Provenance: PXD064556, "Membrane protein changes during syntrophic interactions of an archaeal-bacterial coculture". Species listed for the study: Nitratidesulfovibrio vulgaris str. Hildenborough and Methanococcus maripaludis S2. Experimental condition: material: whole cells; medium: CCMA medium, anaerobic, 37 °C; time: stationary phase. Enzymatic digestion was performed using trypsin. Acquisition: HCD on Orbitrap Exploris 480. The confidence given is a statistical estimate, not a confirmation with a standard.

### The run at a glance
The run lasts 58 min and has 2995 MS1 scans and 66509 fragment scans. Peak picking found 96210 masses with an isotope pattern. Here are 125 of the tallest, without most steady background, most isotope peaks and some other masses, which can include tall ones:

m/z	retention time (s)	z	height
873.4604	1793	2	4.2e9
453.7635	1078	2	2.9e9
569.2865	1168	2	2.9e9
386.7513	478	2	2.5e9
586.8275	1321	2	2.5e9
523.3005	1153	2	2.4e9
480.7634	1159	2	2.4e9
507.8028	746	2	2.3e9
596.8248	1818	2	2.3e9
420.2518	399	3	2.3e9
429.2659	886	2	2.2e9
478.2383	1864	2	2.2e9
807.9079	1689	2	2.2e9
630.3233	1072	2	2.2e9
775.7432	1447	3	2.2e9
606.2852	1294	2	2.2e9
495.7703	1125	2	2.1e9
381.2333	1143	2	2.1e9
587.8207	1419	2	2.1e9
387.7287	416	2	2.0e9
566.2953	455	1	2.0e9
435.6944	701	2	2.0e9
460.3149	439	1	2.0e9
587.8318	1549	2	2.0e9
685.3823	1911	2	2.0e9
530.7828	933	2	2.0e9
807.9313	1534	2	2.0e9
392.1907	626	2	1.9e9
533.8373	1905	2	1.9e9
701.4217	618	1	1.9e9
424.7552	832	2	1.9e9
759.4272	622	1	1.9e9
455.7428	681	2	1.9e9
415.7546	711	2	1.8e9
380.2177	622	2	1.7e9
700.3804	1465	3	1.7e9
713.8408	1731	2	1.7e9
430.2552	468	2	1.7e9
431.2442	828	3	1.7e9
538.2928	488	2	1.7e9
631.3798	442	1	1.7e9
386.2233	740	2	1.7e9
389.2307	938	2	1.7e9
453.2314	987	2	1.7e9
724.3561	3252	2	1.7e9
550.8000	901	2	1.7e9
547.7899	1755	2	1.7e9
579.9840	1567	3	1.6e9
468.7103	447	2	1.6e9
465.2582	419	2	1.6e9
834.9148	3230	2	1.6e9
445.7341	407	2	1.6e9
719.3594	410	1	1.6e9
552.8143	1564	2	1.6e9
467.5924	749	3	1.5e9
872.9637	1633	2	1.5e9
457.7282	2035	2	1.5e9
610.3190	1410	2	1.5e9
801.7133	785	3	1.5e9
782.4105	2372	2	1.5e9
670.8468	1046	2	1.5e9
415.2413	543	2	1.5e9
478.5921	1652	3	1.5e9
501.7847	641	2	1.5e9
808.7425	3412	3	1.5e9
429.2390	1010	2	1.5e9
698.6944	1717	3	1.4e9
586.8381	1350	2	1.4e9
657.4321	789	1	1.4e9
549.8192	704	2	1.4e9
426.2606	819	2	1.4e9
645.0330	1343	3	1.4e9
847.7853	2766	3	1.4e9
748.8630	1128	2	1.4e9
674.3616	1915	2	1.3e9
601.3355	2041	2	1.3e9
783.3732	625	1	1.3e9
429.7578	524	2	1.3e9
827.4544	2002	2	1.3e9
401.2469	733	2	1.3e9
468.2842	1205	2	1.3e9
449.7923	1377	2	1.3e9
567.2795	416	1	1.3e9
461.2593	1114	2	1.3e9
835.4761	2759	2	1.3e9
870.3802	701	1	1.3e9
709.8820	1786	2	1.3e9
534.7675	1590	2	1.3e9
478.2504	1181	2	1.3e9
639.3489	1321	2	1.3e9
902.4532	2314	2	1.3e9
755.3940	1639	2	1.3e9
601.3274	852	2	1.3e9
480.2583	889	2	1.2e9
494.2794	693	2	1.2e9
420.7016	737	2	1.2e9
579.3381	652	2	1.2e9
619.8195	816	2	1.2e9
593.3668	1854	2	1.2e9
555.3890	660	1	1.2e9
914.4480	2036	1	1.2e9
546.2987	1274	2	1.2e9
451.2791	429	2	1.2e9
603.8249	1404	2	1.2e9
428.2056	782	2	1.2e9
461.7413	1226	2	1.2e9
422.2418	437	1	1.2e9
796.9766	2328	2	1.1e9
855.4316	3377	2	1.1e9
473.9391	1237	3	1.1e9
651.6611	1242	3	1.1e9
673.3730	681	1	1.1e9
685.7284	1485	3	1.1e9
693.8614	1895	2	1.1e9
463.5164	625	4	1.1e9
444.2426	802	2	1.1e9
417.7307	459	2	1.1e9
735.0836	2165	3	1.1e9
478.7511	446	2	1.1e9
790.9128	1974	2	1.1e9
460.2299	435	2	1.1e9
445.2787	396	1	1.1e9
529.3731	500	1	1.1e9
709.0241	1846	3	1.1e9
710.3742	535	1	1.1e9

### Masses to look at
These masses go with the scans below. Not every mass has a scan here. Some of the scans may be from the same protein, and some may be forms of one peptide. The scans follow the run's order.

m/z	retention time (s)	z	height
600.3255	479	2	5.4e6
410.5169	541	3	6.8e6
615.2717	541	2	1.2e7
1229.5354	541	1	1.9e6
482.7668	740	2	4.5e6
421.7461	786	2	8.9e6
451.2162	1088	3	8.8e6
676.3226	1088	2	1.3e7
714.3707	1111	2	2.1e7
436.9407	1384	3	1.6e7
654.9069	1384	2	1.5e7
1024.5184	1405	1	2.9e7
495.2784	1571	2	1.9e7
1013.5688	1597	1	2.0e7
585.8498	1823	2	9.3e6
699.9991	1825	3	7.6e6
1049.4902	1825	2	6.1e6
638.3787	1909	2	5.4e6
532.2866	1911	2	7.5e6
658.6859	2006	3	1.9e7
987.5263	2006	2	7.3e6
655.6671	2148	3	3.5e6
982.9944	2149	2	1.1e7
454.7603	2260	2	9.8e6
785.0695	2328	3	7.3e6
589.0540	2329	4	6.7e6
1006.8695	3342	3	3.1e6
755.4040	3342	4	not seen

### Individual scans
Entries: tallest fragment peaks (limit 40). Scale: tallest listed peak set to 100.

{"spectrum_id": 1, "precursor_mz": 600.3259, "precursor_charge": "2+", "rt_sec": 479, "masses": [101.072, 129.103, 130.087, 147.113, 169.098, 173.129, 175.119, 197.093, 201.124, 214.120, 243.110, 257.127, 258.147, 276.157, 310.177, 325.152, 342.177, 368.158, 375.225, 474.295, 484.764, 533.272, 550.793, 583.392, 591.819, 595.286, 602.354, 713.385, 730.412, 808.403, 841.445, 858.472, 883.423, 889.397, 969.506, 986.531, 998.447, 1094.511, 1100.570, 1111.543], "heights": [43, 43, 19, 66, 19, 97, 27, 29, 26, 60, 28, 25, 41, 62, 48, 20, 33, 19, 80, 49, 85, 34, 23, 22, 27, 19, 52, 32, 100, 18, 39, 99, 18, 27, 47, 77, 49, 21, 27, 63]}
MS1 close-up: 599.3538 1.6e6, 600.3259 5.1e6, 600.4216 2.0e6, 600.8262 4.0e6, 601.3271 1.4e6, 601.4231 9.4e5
Top hit: VNQQQQVVEK - firm, 99%
Annotated peaks: 730.412: y6; 858.472: y7; 484.764: y8-H2O^2+; 375.225: y3; 986.531: y8; 147.113: y1; 276.157: y2; 214.120: b2; 602.354: y5; 474.295: y4; 969.506: y8-NH3; 129.103: y1-H2O; 101.072: immonium Q; 258.147: y2-H2O; 841.445: y7-NH3; 342.177: b3; 713.385: y6-NH3; 197.093: b2-NH3; 243.110: int NQ; 1100.570: y9; 257.127: int QQ; 550.793: y9^2+; 325.152: b3-NH3; 130.087: y1-NH3; 808.403: b7-NH3

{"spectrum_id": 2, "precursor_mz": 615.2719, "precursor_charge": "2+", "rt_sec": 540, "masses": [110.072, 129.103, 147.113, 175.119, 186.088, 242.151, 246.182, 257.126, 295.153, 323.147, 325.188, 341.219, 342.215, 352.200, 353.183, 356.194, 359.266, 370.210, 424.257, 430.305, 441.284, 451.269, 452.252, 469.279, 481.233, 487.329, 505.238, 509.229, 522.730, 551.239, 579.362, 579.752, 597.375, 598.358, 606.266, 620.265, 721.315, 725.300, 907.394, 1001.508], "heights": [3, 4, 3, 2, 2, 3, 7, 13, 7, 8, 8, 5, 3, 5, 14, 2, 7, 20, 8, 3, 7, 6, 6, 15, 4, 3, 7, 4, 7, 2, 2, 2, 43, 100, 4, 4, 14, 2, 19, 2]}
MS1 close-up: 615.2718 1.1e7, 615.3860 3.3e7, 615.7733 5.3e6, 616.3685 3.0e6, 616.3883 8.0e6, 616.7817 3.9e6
Top hit: AGGHWTDSGGER - firm, 99%
Annotated peaks: 907.394: y8; 721.315: y7; 323.147: b4; 505.238: y5; 295.153: a4; 522.730: y9^2+; 606.266: precursor-H2O^2+; 481.233: a5; 509.229: b5; 620.265: y6; 110.072: immonium H; 186.088: b3; 579.752: y11^2+; 175.119: y1; 551.239: y10^2+; 725.300: b7

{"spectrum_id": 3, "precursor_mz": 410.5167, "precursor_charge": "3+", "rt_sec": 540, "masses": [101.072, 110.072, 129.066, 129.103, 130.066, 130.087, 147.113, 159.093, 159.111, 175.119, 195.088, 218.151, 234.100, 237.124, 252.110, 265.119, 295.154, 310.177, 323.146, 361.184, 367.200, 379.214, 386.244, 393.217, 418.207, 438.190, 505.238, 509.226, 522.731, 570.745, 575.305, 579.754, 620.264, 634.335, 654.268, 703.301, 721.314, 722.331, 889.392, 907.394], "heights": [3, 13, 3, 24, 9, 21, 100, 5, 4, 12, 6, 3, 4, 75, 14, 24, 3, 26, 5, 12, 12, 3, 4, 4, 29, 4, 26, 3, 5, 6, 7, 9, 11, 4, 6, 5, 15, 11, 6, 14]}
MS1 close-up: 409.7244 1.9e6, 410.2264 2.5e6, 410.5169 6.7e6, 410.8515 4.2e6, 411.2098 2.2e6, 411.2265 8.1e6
Same neutral mass as scan 2, in a different charge state and at about the same time. Recurring here: scan 2's b5, y1, y5, y6, y7, y8, y9^2+ and y11^2+.
Top hit: AGGHWTDSGGER - firm, 99%
Annotated peaks: 418.207: y4; 505.238: y5; 721.314: y7; 907.394: y8; 252.110: int GGH; 110.072: immonium H; 175.119: y1; 361.184: y3; 620.264: y6; 579.754: y11^2+; 570.745: y11-H2O^2+; 522.731: y9^2+; 703.301: y7-H2O; 159.093: immonium W; 323.146: b4; 438.190: int GGHW; 295.154: a4; 129.066: b2; 101.072: a2; 509.226: b5

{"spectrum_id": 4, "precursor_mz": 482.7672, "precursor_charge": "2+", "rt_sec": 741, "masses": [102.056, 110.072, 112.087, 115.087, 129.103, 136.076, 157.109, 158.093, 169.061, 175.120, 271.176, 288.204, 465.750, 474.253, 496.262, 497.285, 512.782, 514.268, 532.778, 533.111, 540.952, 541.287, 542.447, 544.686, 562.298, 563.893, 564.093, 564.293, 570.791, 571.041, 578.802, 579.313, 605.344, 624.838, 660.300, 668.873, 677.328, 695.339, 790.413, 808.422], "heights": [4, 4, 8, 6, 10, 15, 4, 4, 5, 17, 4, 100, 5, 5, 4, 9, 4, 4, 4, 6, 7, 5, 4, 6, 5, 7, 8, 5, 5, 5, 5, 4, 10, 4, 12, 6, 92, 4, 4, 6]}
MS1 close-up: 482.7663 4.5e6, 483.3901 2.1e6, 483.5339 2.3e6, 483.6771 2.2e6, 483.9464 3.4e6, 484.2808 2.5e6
Top hit: RIYEDIR - firm, 99%
Annotated peaks: 288.204: y2; 677.328: b5; 175.120: y1; 136.076: immonium Y; 660.300: b5-NH3; 112.087: immonium R-NH3; 808.422: y6; 562.298: b4; 474.253: precursor-NH3^2+; 695.339: y5; 790.413: b6; 158.093: y1-NH3; 271.176: y2-NH3; 157.109: y1-H2O; 102.056: immonium E; 514.268: y4-H2O

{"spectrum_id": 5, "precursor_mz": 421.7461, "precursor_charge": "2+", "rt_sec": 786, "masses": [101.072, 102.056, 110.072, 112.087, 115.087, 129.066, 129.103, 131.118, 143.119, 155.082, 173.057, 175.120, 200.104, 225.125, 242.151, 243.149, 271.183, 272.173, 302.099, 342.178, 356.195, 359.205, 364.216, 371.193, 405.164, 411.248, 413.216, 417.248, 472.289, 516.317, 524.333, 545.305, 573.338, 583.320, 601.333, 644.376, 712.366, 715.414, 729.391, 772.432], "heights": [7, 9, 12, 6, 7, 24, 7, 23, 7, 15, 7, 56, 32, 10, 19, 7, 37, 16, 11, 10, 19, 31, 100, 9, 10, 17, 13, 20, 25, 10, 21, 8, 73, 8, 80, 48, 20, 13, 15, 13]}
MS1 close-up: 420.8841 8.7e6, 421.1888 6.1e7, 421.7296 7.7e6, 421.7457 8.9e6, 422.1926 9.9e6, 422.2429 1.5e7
Top hit: LQELPSR - good, 90%
Annotated peaks: 601.333: y5; 175.120: y1; 359.205: y3; 472.289: y4; 712.366: y6-NH3; 356.195: y6-H2O^2+; 242.151: b2; 729.391: y6; 225.125: b2-NH3; 342.178: y3-NH3; 102.056: immonium E; 371.193: b3; 583.320: y5-H2O; 101.072: immonium Q; 112.087: immonium R-NH3

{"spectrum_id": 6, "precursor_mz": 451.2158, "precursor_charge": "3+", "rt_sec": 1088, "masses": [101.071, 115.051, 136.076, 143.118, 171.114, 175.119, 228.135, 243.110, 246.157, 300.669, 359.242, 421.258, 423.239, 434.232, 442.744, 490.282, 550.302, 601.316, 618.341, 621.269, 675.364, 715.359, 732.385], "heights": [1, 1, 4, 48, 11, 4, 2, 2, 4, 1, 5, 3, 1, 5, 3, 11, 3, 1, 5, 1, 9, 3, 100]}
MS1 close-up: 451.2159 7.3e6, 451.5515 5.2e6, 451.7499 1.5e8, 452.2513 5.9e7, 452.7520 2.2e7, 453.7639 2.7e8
Top hit: VHEDGTYEFVR - good, 90%
Annotated peaks: 175.119: y1; 136.076: immonium Y; 550.302: y4; 421.258: y3; 621.269: b6-H2O
Probable second peptide in the scan: GIGGQMLAR, charge 2, m/z 451.75; its peaks: 171.114: b2; 228.135: b3; 246.157: y2; 359.242: y3; 490.282: y4; 618.341: y5; 675.364: y6; 732.385: y7

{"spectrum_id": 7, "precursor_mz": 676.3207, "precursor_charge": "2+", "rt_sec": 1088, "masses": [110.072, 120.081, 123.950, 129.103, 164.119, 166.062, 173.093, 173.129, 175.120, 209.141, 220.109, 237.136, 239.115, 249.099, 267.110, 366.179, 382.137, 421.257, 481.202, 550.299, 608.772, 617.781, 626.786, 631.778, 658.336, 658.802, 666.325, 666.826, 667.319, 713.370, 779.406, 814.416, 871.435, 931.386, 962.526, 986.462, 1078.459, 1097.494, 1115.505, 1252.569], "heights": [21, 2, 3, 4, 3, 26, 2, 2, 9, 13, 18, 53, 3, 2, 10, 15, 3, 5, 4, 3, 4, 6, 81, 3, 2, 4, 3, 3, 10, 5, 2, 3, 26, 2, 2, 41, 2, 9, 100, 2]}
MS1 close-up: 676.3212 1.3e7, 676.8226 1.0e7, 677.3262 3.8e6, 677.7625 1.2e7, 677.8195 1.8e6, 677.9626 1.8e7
Same neutral mass as scan 6, at another charge and at about the same time. The peaks in common include scan 6's y1, y3 and y4.
Top hit: VHEDGTYEFVR - firm, 99%
Annotated peaks: 1115.505: y9; 626.786: y10^2+; 237.136: b2; 986.462: y8; 871.435: y7; 110.072: immonium H; 366.179: b3; 209.141: a2; 667.319: precursor-H2O^2+; 267.110: int HE; 175.120: y1; 1097.494: y9-H2O; 617.781: y10-H2O^2+; 421.257: y3; 713.370: y5; 481.202: b4; 382.137: int HED; 814.416: y6; 239.115: int HE-CO; 550.299: y4; 249.099: int HE-H2O; 931.386: b8; 1252.569: y10; 120.081: immonium F; 1078.459: b9

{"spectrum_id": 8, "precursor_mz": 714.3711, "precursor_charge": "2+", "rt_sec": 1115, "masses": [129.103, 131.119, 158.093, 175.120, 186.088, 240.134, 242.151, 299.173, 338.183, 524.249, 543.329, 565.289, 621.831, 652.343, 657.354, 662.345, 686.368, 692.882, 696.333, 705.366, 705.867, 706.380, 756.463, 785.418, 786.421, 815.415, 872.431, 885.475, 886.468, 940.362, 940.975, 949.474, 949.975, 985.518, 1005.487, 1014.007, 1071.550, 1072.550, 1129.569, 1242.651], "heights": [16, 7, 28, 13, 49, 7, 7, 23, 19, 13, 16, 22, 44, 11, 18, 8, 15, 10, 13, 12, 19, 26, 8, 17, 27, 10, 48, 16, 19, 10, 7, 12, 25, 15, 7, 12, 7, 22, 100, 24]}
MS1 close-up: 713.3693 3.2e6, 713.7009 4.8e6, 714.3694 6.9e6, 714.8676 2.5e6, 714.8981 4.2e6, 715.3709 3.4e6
Top hit: NAIGSLGYKGEYR - firm, 99%
Annotated peaks: 1129.569: y10; 186.088: b2; 872.431: y7; 621.831: y11^2+; 158.093: a2; 1242.651: y11; 299.173: b3; 565.289: y10^2+; 1072.550: y9; 338.183: y2; 705.867: precursor-H2O^2+ 13C; 657.354: y12^2+; 985.518: y8; 524.249: y4; 175.120: y1; 705.366: precursor-H2O^2+; 652.343: y5; 815.415: y6; 242.151: int AIG

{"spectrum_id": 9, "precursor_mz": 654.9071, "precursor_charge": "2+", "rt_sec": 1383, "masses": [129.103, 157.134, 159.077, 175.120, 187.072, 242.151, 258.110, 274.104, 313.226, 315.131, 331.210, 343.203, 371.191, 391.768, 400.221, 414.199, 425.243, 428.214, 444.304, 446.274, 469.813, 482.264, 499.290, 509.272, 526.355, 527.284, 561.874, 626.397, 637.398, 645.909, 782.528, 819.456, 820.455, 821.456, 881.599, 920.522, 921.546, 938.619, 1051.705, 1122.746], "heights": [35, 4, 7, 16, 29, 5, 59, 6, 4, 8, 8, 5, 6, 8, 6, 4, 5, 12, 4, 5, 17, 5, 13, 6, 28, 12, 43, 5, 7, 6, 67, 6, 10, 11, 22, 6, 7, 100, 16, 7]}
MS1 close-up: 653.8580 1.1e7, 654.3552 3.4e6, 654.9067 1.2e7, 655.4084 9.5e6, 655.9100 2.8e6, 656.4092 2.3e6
Top hit: GEALGVKPIIGVR - firm, 99%
Annotated peaks: 938.619: y9; 782.528: y7; 258.110: b3; 561.874: y11^2+; 187.072: b2; 526.355: y10^2+; 881.599: y8; 469.813: y9^2+; 175.120: y1; 1051.705: y10; 499.290: a6; 527.284: b6; 428.214: b5; 391.768: y7^2+; 331.210: y3; 159.077: a2; 1122.746: y11; 371.191: b4; 400.221: a5; 509.272: b6-H2O; 626.397: y12^2+; 242.151: int ALG

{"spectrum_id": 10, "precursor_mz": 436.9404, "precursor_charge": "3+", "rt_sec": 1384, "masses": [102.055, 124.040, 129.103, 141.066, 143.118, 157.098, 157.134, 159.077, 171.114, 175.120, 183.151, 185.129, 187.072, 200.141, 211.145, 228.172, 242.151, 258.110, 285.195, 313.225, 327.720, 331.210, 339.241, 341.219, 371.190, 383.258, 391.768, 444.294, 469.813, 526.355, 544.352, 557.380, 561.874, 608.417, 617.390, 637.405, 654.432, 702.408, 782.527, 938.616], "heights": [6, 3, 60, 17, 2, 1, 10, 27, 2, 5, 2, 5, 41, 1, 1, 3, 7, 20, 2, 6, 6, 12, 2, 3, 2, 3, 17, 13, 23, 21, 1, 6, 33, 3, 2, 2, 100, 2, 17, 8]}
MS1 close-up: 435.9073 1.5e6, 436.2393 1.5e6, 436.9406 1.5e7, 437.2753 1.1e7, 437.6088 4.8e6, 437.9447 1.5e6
Same neutral mass as scan 9, at another charge and at about the same time. The peaks in common include scan 9's y1, y3, y7, y7^2+, y9, y9^2+, y10^2+ and y11^2+.
Top hit: GEALGVKPIIGVR - firm, 99%
Annotated peaks: 654.432: y6; 129.103: int GV-CO; 187.072: b2; 561.874: y11^2+; 159.077: a2; 469.813: y9^2+; 526.355: y10^2+; 258.110: b3; 391.768: y7^2+; 782.527: y7; 444.294: y4; 331.210: y3; 157.134: int AL-CO; 938.616: y9; 242.151: int ALG; 557.380: y5; 327.720: y6^2+; 102.055: immonium E; 175.120: y1; 185.129: int AL; 228.172: int VK; 383.258: y7-NH3^2+; 341.219: int ALGV; 183.151: int PI-CO; 171.114: int LG; 637.405: y6-NH3; 143.118: int LG-CO; 339.241: int KPI; 617.390: y12-H2O^2+; 285.195: int GVK; 371.190: b4; 211.145: int PI; 157.098: int GV

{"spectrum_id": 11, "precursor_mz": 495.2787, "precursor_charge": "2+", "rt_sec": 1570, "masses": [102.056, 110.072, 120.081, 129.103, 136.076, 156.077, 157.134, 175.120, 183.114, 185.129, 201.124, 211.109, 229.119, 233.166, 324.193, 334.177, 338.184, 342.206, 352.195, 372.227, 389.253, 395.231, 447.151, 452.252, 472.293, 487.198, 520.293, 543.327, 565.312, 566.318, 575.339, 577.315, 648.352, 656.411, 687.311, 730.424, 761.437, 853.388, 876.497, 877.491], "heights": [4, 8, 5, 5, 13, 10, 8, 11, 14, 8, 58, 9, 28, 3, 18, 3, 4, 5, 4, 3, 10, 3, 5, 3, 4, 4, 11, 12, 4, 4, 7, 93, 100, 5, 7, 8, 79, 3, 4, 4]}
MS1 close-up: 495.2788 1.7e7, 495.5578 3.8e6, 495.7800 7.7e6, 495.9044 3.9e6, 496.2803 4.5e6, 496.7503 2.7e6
Top hit: EVLAGMTLR - firm, 99%
Annotated peaks: 648.352: y6; 577.315: y5; 761.437: y7; 201.124: a2; 229.119: b2; 324.193: b3-H2O; 175.120: y1; 520.293: y4; 389.253: y3; 211.109: b2-H2O; 157.134: int LA-CO; 185.129: int LA; 342.206: b3; 102.056: a1; 395.231: b4-H2O; 452.252: b5-H2O; 372.227: y3-NH3
Probable second peptide in the scan: LGYIALSPR, charge 2, m/z 495.30; its peaks: 334.177: b3; 472.293: y4; 543.327: y5; 656.411: y6; 876.497: y8

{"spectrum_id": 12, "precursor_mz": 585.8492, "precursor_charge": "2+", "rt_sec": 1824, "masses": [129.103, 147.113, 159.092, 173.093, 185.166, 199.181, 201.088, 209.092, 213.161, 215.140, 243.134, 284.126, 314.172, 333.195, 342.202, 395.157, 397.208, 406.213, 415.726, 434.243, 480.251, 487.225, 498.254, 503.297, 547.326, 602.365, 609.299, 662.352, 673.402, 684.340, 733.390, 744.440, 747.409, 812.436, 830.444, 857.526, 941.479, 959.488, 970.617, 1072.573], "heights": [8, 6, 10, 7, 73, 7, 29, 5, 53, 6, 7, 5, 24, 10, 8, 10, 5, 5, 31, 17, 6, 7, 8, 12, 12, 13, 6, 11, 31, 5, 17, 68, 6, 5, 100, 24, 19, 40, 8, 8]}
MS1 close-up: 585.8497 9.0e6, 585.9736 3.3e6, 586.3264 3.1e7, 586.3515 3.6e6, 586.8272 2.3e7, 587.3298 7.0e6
Top hit: AELIAAVSQLR - firm, 99%
Annotated peaks: 744.440: y7; 673.402: y6; 201.088: b2; 314.172: b3; 857.526: y8; 602.365: y5; 503.297: y4; 970.617: y9; 173.093: a2

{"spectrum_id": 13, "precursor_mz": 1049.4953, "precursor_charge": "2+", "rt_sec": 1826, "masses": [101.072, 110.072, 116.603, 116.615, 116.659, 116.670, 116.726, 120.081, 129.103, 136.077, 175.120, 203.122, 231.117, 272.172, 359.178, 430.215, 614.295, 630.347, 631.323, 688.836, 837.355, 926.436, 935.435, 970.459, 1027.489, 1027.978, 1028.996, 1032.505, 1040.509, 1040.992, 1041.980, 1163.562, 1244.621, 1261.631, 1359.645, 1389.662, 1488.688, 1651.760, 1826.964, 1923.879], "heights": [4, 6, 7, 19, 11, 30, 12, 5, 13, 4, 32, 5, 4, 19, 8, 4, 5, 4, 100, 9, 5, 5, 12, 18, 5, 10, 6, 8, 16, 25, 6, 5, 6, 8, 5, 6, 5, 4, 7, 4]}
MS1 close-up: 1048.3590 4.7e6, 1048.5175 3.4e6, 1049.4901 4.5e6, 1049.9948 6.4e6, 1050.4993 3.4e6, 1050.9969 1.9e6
Top hit: VMQAYEDGLRGYTYFER - firm, 99%
Annotated peaks: 631.323: y10^2+; 175.120: y1; 1040.992: precursor-NH3^2+; 1040.509: precursor-H2O^2+; 935.435: y7; 688.836: y11^2+; 359.178: b3; 1261.631: y10; 1244.621: y10-NH3; 203.122: a2; 120.081: immonium F; 1163.562: b10; 837.355: b7; 1359.645: y11-NH3; 614.295: y4; 1488.688: y12-NH3; 430.215: b4; 1923.879: b16; 101.072: immonium Q; 1651.760: y13-NH3; 231.117: b2; 136.077: immonium Y

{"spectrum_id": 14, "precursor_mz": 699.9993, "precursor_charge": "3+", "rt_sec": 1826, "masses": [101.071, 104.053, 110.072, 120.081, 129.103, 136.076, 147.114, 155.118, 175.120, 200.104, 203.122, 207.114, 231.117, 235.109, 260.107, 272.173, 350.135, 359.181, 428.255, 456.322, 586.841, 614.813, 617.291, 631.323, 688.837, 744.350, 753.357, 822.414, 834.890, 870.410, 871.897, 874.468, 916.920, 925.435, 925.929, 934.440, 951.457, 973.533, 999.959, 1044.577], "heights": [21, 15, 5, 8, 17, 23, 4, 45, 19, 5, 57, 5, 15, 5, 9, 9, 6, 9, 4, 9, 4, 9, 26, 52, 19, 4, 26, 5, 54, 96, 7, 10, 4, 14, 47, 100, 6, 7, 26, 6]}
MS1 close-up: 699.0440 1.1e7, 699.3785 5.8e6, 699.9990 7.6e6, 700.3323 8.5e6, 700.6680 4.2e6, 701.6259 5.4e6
The same neutral mass as scan 13, at another charge and at about the same time. The peaks in common include that scan's b2, b3, y1, y10^2+ and y11^2+.
Top hit: VMQAYEDGLRGYTYFER - firm, 99%
Annotated peaks: 934.440: y15^2+; 870.410: y14^2+; 203.122: a2; 834.890: y13^2+; 631.323: y10^2+; 925.929: y15-NH3^2+; 753.357: y12^2+; 999.959: y16^2+; 136.076: immonium Y; 101.071: immonium Q; 175.120: y1; 688.837: y11^2+; 231.117: b2; 104.053: immonium M; 925.435: y15-H2O^2+; 260.107: int MQ; 359.181: b3; 120.081: immonium F; 207.114: int AY-CO; 200.104: int QA; 235.109: int AY; 744.350: y12-H2O^2+

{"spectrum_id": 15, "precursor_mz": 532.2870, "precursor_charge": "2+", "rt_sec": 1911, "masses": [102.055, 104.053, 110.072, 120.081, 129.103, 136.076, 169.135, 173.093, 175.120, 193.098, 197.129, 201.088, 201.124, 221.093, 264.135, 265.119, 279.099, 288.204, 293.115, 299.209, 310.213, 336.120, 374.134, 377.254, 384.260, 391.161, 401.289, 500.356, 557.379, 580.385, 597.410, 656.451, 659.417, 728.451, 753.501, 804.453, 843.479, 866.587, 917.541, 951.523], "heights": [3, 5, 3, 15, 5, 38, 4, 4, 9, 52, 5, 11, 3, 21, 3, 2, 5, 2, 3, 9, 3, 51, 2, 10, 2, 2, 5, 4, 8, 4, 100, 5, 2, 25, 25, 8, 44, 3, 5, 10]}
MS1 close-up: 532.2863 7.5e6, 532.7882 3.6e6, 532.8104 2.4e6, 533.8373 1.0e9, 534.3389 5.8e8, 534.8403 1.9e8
Top hit: GYDMPVLLR - firm, 99%
Annotated peaks: 597.410: y5; 193.098: a2; 336.120: b3; 843.479: y7; 136.076: immonium Y; 728.451: y6; 221.093: b2; 299.209: y5^2+; 175.120: y1; 104.053: immonium M; 197.129: int PV; 401.289: y3; 279.099: int YD; 169.135: int PV-CO; 500.356: y4; 580.385: y5-NH3; 310.213: int PVL; 288.204: y2; 384.260: y3-NH3

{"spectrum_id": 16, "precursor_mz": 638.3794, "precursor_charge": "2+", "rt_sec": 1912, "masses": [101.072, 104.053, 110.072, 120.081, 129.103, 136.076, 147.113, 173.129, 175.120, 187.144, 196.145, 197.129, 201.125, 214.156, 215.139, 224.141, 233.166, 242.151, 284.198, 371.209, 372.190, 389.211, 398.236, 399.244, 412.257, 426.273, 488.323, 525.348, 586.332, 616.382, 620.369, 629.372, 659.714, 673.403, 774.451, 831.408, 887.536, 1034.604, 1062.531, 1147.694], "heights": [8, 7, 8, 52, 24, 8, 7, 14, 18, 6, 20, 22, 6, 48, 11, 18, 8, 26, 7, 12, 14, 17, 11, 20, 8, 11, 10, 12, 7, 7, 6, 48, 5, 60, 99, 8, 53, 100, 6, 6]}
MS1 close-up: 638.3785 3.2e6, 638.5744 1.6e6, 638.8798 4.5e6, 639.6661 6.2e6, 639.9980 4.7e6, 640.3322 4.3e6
Top hit: QLFLTGQVTLR - firm, 99%
Annotated peaks: 1034.604: y9; 774.451: y7; 673.403: y6; 887.536: y8; 120.081: immonium F; 629.372: precursor-H2O^2+; 214.156: a2; 242.151: b2; 197.129: int LT-H2O; 224.141: b2-H2O; 175.120: y1; 372.190: b3-NH3; 173.129: int VT-CO; 371.209: b3-H2O; 215.139: int LT; 488.323: y4; 101.072: a1; 616.382: y5; 586.332: b5-NH3; 201.125: int VT; 187.144: int LT-CO; 1147.694: y10

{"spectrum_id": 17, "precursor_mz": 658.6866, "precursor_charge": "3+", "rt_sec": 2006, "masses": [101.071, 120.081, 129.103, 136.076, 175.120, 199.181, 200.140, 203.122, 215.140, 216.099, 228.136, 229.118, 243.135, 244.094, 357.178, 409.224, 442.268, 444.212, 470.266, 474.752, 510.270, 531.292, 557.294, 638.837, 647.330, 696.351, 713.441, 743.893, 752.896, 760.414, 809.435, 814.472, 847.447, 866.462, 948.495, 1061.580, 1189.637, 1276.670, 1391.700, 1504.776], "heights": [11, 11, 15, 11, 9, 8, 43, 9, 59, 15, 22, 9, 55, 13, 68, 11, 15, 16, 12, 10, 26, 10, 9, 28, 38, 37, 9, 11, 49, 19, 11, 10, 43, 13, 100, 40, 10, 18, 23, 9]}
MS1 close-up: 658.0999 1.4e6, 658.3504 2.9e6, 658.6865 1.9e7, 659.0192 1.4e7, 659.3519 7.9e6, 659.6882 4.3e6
Top hit: IENILDSQITSLHTSFR - firm, 99%
Annotated peaks: 948.495: y8; 357.178: b3; 215.140: a2; 243.135: b2; 752.896: y13^2+; 200.140: int NI-CO; 847.447: y7; 1061.580: y9; 647.330: y5; 696.351: y12^2+; 638.837: y11^2+; 510.270: y4; 1391.700: y12; 228.136: int NI; 760.414: y6; 1276.670: y11; 444.212: int LDSQ; 442.268: a4; 216.099: int SQ; 244.094: int EN; 866.462: y15^2+; 470.266: b4; 101.071: immonium Q; 809.435: y14^2+; 120.081: immonium F; 409.224: y3; 743.893: y13-H2O^2+; 1189.637: y10; 474.752: y8^2+; 531.292: y9^2+; 175.120: y1; 229.118: int LD; 1504.776: y13

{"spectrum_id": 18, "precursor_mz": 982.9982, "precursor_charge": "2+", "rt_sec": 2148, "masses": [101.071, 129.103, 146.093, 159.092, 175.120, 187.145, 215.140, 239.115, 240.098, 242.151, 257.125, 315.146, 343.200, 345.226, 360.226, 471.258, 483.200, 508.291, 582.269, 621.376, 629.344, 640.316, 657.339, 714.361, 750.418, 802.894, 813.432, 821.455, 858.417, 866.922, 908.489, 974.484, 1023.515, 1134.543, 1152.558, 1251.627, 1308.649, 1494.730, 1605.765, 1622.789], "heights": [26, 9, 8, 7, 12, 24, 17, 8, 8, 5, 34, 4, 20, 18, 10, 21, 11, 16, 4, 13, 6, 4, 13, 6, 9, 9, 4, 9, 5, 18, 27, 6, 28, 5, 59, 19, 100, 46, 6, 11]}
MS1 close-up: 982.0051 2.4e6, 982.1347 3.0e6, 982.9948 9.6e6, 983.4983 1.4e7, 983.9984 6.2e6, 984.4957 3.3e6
Top hit: TLQQWGVEDSAELYGIR - firm, 99%
Annotated peaks: 1308.649: y12; 1152.558: y10; 1494.730: y13; 257.125: int QQ; 1023.515: y9; 908.489: y8; 101.071: immonium Q; 187.145: a2; 471.258: b4; 343.200: b3; 1251.627: y11; 345.226: y3; 866.922: y15-H2O^2+; 215.140: b2; 508.291: y4; 621.376: y5; 657.339: b5; 175.120: y1; 1622.789: y14; 821.455: y7; 802.894: y14-H2O^2+; 750.418: y6; 159.092: immonium W; 629.344: a5; 1605.765: y14-NH3; 974.484: precursor-NH3^2+; 714.361: b6; 1134.543: y10-H2O; 242.151: int LQ; 813.432: b7; 640.316: b5-NH3; 315.146: int QW

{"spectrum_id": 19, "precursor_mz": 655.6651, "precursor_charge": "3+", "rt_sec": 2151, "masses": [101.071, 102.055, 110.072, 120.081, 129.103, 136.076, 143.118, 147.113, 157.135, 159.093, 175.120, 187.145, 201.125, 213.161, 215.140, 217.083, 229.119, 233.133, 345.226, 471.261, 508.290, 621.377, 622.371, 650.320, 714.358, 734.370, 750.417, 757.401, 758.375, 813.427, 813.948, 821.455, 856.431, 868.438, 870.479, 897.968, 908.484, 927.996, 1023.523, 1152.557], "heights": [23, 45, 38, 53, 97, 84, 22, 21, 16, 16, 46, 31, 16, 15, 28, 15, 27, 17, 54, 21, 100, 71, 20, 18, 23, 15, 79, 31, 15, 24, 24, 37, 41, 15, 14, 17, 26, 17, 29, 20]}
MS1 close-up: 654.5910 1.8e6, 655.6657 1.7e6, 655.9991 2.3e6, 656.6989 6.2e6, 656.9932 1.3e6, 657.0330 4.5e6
The same neutral mass as scan 18, in a different charge state and at about the same time. Recurring here: scan 18's y3, y4, y5, y6, y7, y8, y9 and y10.
Top hit: TLQQWGVEDSAELYGIR - firm, 99%
Annotated peaks: 508.290: y4; 136.076: immonium Y; 750.417: y6; 621.377: y5; 345.226: y3; 175.120: y1; 102.055: immonium E; 821.455: y7; 187.145: a2; 1023.523: y9; 215.140: b2; 229.119: int VE; 908.484: y8; 813.427: b7; 101.071: immonium Q; 714.358: b6; 471.261: b4; 1152.557: y10; 201.125: int VE-CO; 159.093: immonium W

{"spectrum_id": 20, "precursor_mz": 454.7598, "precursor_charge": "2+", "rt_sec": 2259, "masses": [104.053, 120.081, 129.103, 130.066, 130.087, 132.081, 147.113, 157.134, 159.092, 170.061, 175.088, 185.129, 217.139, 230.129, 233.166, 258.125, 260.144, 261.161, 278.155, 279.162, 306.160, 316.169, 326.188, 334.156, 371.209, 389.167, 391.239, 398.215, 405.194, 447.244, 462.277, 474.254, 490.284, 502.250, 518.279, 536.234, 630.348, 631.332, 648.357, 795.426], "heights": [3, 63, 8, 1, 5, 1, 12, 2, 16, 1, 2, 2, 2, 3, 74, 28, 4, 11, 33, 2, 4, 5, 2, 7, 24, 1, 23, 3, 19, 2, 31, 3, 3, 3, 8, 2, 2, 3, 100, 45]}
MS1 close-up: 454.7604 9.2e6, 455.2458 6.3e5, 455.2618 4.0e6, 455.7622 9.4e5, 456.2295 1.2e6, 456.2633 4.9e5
Top hit: LFWAIMK - firm, 99%
Annotated peaks: 648.357: y5; 233.166: a2; 120.081: immonium F; 795.426: y6; 278.155: y2; 462.277: y4; 258.125: int WA; 371.209: int WAI; 391.239: y3; 405.194: int FWA; 159.092: immonium W; 147.113: y1; 261.161: b2; 129.103: y1-H2O; 518.279: b4; 334.156: int FW; 316.169: y5-NH3^2+; 130.087: y1-NH3; 306.160: int FW-CO; 260.144: y2-H2O; 230.129: int WA-CO; 490.284: a4; 631.332: y5-NH3; 502.250: int WAIM; 104.053: immonium M; 398.215: y6^2+; 185.129: int AI; 447.244: b3; 157.134: int AI-CO

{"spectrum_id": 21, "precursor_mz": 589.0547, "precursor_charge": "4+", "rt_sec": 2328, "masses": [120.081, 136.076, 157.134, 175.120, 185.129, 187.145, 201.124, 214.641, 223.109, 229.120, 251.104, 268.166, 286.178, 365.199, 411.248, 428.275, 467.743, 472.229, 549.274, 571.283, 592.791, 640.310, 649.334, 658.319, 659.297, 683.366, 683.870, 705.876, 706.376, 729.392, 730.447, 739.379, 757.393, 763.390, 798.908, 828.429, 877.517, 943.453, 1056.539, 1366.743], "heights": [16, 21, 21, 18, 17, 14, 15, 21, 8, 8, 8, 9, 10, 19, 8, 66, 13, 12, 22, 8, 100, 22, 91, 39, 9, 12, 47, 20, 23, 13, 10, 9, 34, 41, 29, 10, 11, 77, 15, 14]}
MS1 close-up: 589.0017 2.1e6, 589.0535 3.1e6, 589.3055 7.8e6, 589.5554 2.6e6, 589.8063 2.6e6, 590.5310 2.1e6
Top hit: EIRGDSVADILSYVEYDPRR - firm, 99%
Annotated peaks: 592.791: y9^2+; 649.334: y10^2+; 943.453: b9; 428.275: y3; 763.390: y12^2+; 658.319: b6; 757.393: b7; 798.908: y13^2+; 706.376: y11^2+ 13C; 640.310: b6-H2O; 549.274: y8^2+; 136.076: immonium Y; 214.641: y3^2+; 705.876: y11^2+; 175.120: y1; 201.124: int LS; 1056.539: b10; 729.392: a7; 467.743: y7^2+; 472.229: b9^2+; 828.429: b8; 739.379: b7-H2O; 251.104: int SY; 411.248: y3-NH3; 223.109: int SY-CO; 571.283: b5; 229.120: int DI

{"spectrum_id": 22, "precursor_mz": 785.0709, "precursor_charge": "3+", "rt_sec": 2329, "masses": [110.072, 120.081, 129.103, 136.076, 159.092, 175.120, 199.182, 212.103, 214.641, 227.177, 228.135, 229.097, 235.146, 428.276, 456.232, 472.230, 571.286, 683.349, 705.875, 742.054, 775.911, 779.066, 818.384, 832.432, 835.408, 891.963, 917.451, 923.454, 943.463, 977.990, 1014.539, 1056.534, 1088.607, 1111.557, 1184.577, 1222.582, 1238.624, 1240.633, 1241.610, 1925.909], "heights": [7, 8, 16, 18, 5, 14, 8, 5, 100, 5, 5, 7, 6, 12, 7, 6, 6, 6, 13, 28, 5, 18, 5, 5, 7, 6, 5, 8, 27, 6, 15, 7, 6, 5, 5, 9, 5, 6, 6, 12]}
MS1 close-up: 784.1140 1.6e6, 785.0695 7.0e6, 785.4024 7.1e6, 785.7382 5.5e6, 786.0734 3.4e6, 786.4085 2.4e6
Same neutral mass as scan 21, in a different charge state and at about the same time. Recurring here: that scan's b5, b9, b9^2+, b10, y1, y3, y3^2+ and y11^2+.
Top hit: EIRGDSVADILSYVEYDPRR - good, 90%
Annotated peaks: 214.641: y3^2+; 742.054: y19^3+; 943.463: b9; 136.076: immonium Y; 779.066: precursor-H2O^3+; 175.120: y1; 705.875: y11^2+; 428.276: y3; 1925.909: b17; 199.182: int IL-CO; 1056.534: b10; 835.408: y6; 977.990: y17^2+; 472.230: b9^2+; 891.963: y15^2+; 571.286: b5; 917.451: y7-NH3; 1184.577: y9; 818.384: y6-NH3; 227.177: int IL

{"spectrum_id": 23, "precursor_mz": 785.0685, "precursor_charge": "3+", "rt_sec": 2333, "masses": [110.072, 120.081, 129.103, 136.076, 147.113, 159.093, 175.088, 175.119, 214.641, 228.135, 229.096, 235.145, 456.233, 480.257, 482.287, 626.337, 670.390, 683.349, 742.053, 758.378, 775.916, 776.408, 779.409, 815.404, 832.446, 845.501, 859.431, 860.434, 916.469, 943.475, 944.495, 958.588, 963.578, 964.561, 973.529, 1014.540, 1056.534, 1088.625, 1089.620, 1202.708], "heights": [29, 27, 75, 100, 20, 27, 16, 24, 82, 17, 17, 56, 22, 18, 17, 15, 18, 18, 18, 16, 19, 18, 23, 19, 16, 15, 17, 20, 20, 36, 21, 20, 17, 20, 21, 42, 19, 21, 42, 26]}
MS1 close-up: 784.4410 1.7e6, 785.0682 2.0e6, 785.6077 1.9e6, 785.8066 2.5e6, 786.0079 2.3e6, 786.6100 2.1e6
The same neutral mass as scan 21, in a different charge state and at about the same time. Recurring here: scan 21's b10, y1 and y3^2+.
Top hit: EIRGDSVADILSYVEYDPRR - tentative, 60%
Annotated peaks: 136.076: immonium Y; 214.641: y3^2+; 175.119: y1; 916.469: y7-H2O; 1056.534: b10; 815.404: b15-H2O^2+; 742.053: y19^3+

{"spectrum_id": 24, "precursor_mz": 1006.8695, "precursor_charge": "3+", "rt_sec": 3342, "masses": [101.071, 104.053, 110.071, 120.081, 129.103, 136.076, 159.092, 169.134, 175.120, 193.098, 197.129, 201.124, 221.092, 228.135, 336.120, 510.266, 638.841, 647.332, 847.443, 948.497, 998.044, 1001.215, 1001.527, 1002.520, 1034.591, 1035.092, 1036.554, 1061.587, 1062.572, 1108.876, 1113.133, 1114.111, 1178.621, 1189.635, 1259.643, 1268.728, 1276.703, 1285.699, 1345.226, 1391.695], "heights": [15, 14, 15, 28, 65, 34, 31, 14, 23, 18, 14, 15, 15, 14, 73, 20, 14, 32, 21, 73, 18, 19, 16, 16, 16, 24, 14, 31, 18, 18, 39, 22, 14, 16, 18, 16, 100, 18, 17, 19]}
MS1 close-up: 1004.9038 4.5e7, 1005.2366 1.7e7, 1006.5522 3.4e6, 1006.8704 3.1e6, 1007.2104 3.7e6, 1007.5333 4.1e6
Against scan 17, the neutral mass is about 1044.55 Da heavier. The peaks in common include that scan's y4, y5, y7, y8, y9, y10, y11^2+ and y12.
Top hit: GYDMPVLLRIENILDSQITSLHTSFR - good, 90%
Annotated peaks: 1276.703: y22^2+; 948.497: y8; 336.120: b3; 136.076: immonium Y; 647.332: y5; 1061.587: y9; 120.081: immonium F; 175.120: y1; 847.443: y7; 510.266: y4; 1391.695: y12; 1259.643: y11-NH3; 193.098: a2; 1189.635: y10; 201.124: int SL; 101.071: immonium Q; 221.092: b2; 110.071: immonium H; 197.129: int PV; 228.135: int NI; 104.053: immonium M; 638.841: y11^2+; 169.134: int PV-CO

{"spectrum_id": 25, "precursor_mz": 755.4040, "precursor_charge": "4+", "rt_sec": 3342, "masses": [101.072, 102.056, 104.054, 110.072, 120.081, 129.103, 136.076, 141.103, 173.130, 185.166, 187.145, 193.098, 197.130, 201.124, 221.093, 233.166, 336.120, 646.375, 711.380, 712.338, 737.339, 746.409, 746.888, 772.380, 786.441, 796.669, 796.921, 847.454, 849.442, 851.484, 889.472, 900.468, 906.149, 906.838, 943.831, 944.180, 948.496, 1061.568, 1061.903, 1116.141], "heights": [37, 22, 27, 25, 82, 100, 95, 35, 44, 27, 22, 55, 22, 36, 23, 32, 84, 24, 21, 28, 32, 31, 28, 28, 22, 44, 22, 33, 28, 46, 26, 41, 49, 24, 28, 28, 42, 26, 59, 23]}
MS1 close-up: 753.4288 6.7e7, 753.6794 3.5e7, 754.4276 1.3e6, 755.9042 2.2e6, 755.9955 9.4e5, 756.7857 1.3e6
Same neutral mass as scan 24, in a different charge state and at about the same time. The peaks in common include scan 24's b2, b3, y7, y8 and y9.
Top hit: GYDMPVLLRIENILDSQITSLHTSFR - tentative, 60%
Annotated peaks: 136.076: immonium Y; 336.120: b3; 120.081: immonium F; 193.098: a2; 851.484: y22^3+; 948.496: y8; 101.072: immonium Q; 847.454: y7; 104.054: immonium M; 1061.568: y9; 110.072: immonium H; 221.093: b2; 102.056: immonium E

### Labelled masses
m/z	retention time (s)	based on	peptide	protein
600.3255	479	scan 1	VNQQQQVVEK	speA
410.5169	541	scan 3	AGGHWTDSGGER	speA
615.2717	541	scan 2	AGGHWTDSGGER	speA
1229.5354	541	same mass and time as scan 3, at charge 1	AGGHWTDSGGER	speA
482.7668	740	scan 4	RIYEDIR	speA
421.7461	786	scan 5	LQELPSR	speA
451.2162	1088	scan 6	VHEDGTYEFVR	speA
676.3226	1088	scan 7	VHEDGTYEFVR	speA
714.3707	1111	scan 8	NAIGSLGYKGEYR	speA
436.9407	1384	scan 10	GEALGVKPIIGVR	speA
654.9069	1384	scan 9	GEALGVKPIIGVR	speA
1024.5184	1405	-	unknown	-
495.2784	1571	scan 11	EVLAGMTLR	speA
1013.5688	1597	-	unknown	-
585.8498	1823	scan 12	AELIAAVSQLR	speA
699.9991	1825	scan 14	VMQAYEDGLRGYTYFER	speA
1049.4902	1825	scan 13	VMQAYEDGLRGYTYFER	speA
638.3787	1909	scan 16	QLFLTGQVTLR	speA
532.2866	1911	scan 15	GYDMPVLLR	speA
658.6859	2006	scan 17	IENILDSQITSLHTSFR	speA
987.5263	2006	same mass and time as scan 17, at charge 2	IENILDSQITSLHTSFR	speA
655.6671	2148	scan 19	TLQQWGVEDSAELYGIR	speA
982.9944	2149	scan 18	TLQQWGVEDSAELYGIR	speA
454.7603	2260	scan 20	LFWAIMK	speA
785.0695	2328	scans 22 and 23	EIRGDSVADILSYVEYDPRR	speA
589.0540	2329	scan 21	EIRGDSVADILSYVEYDPRR	speA
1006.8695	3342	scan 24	GYDMPVLLRIENILDSQITSLHTSFR	speA
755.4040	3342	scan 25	GYDMPVLLRIENILDSQITSLHTSFR (uncertain)	speA, if the peptide is right

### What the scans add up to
- Scans 1, 2, 3, 4, 5, 6, 7, 8, 9, 10, 11, 12, 13, 14, 15, 16, 17, 18, 19, 20, 21, 22 and 24: 17 peptides of Arginine decarboxylase (speA, Q72F01, Nitratidesulfovibrio vulgaris). These scans cover residues 26-42, 83-121, 128-137, 155-165, 212-224, 231-242, 406-414, 432-442, 450-456, 511-517, 587-623 and 643-659 of its 659 residues. Scans 23 and 25 may belong here too.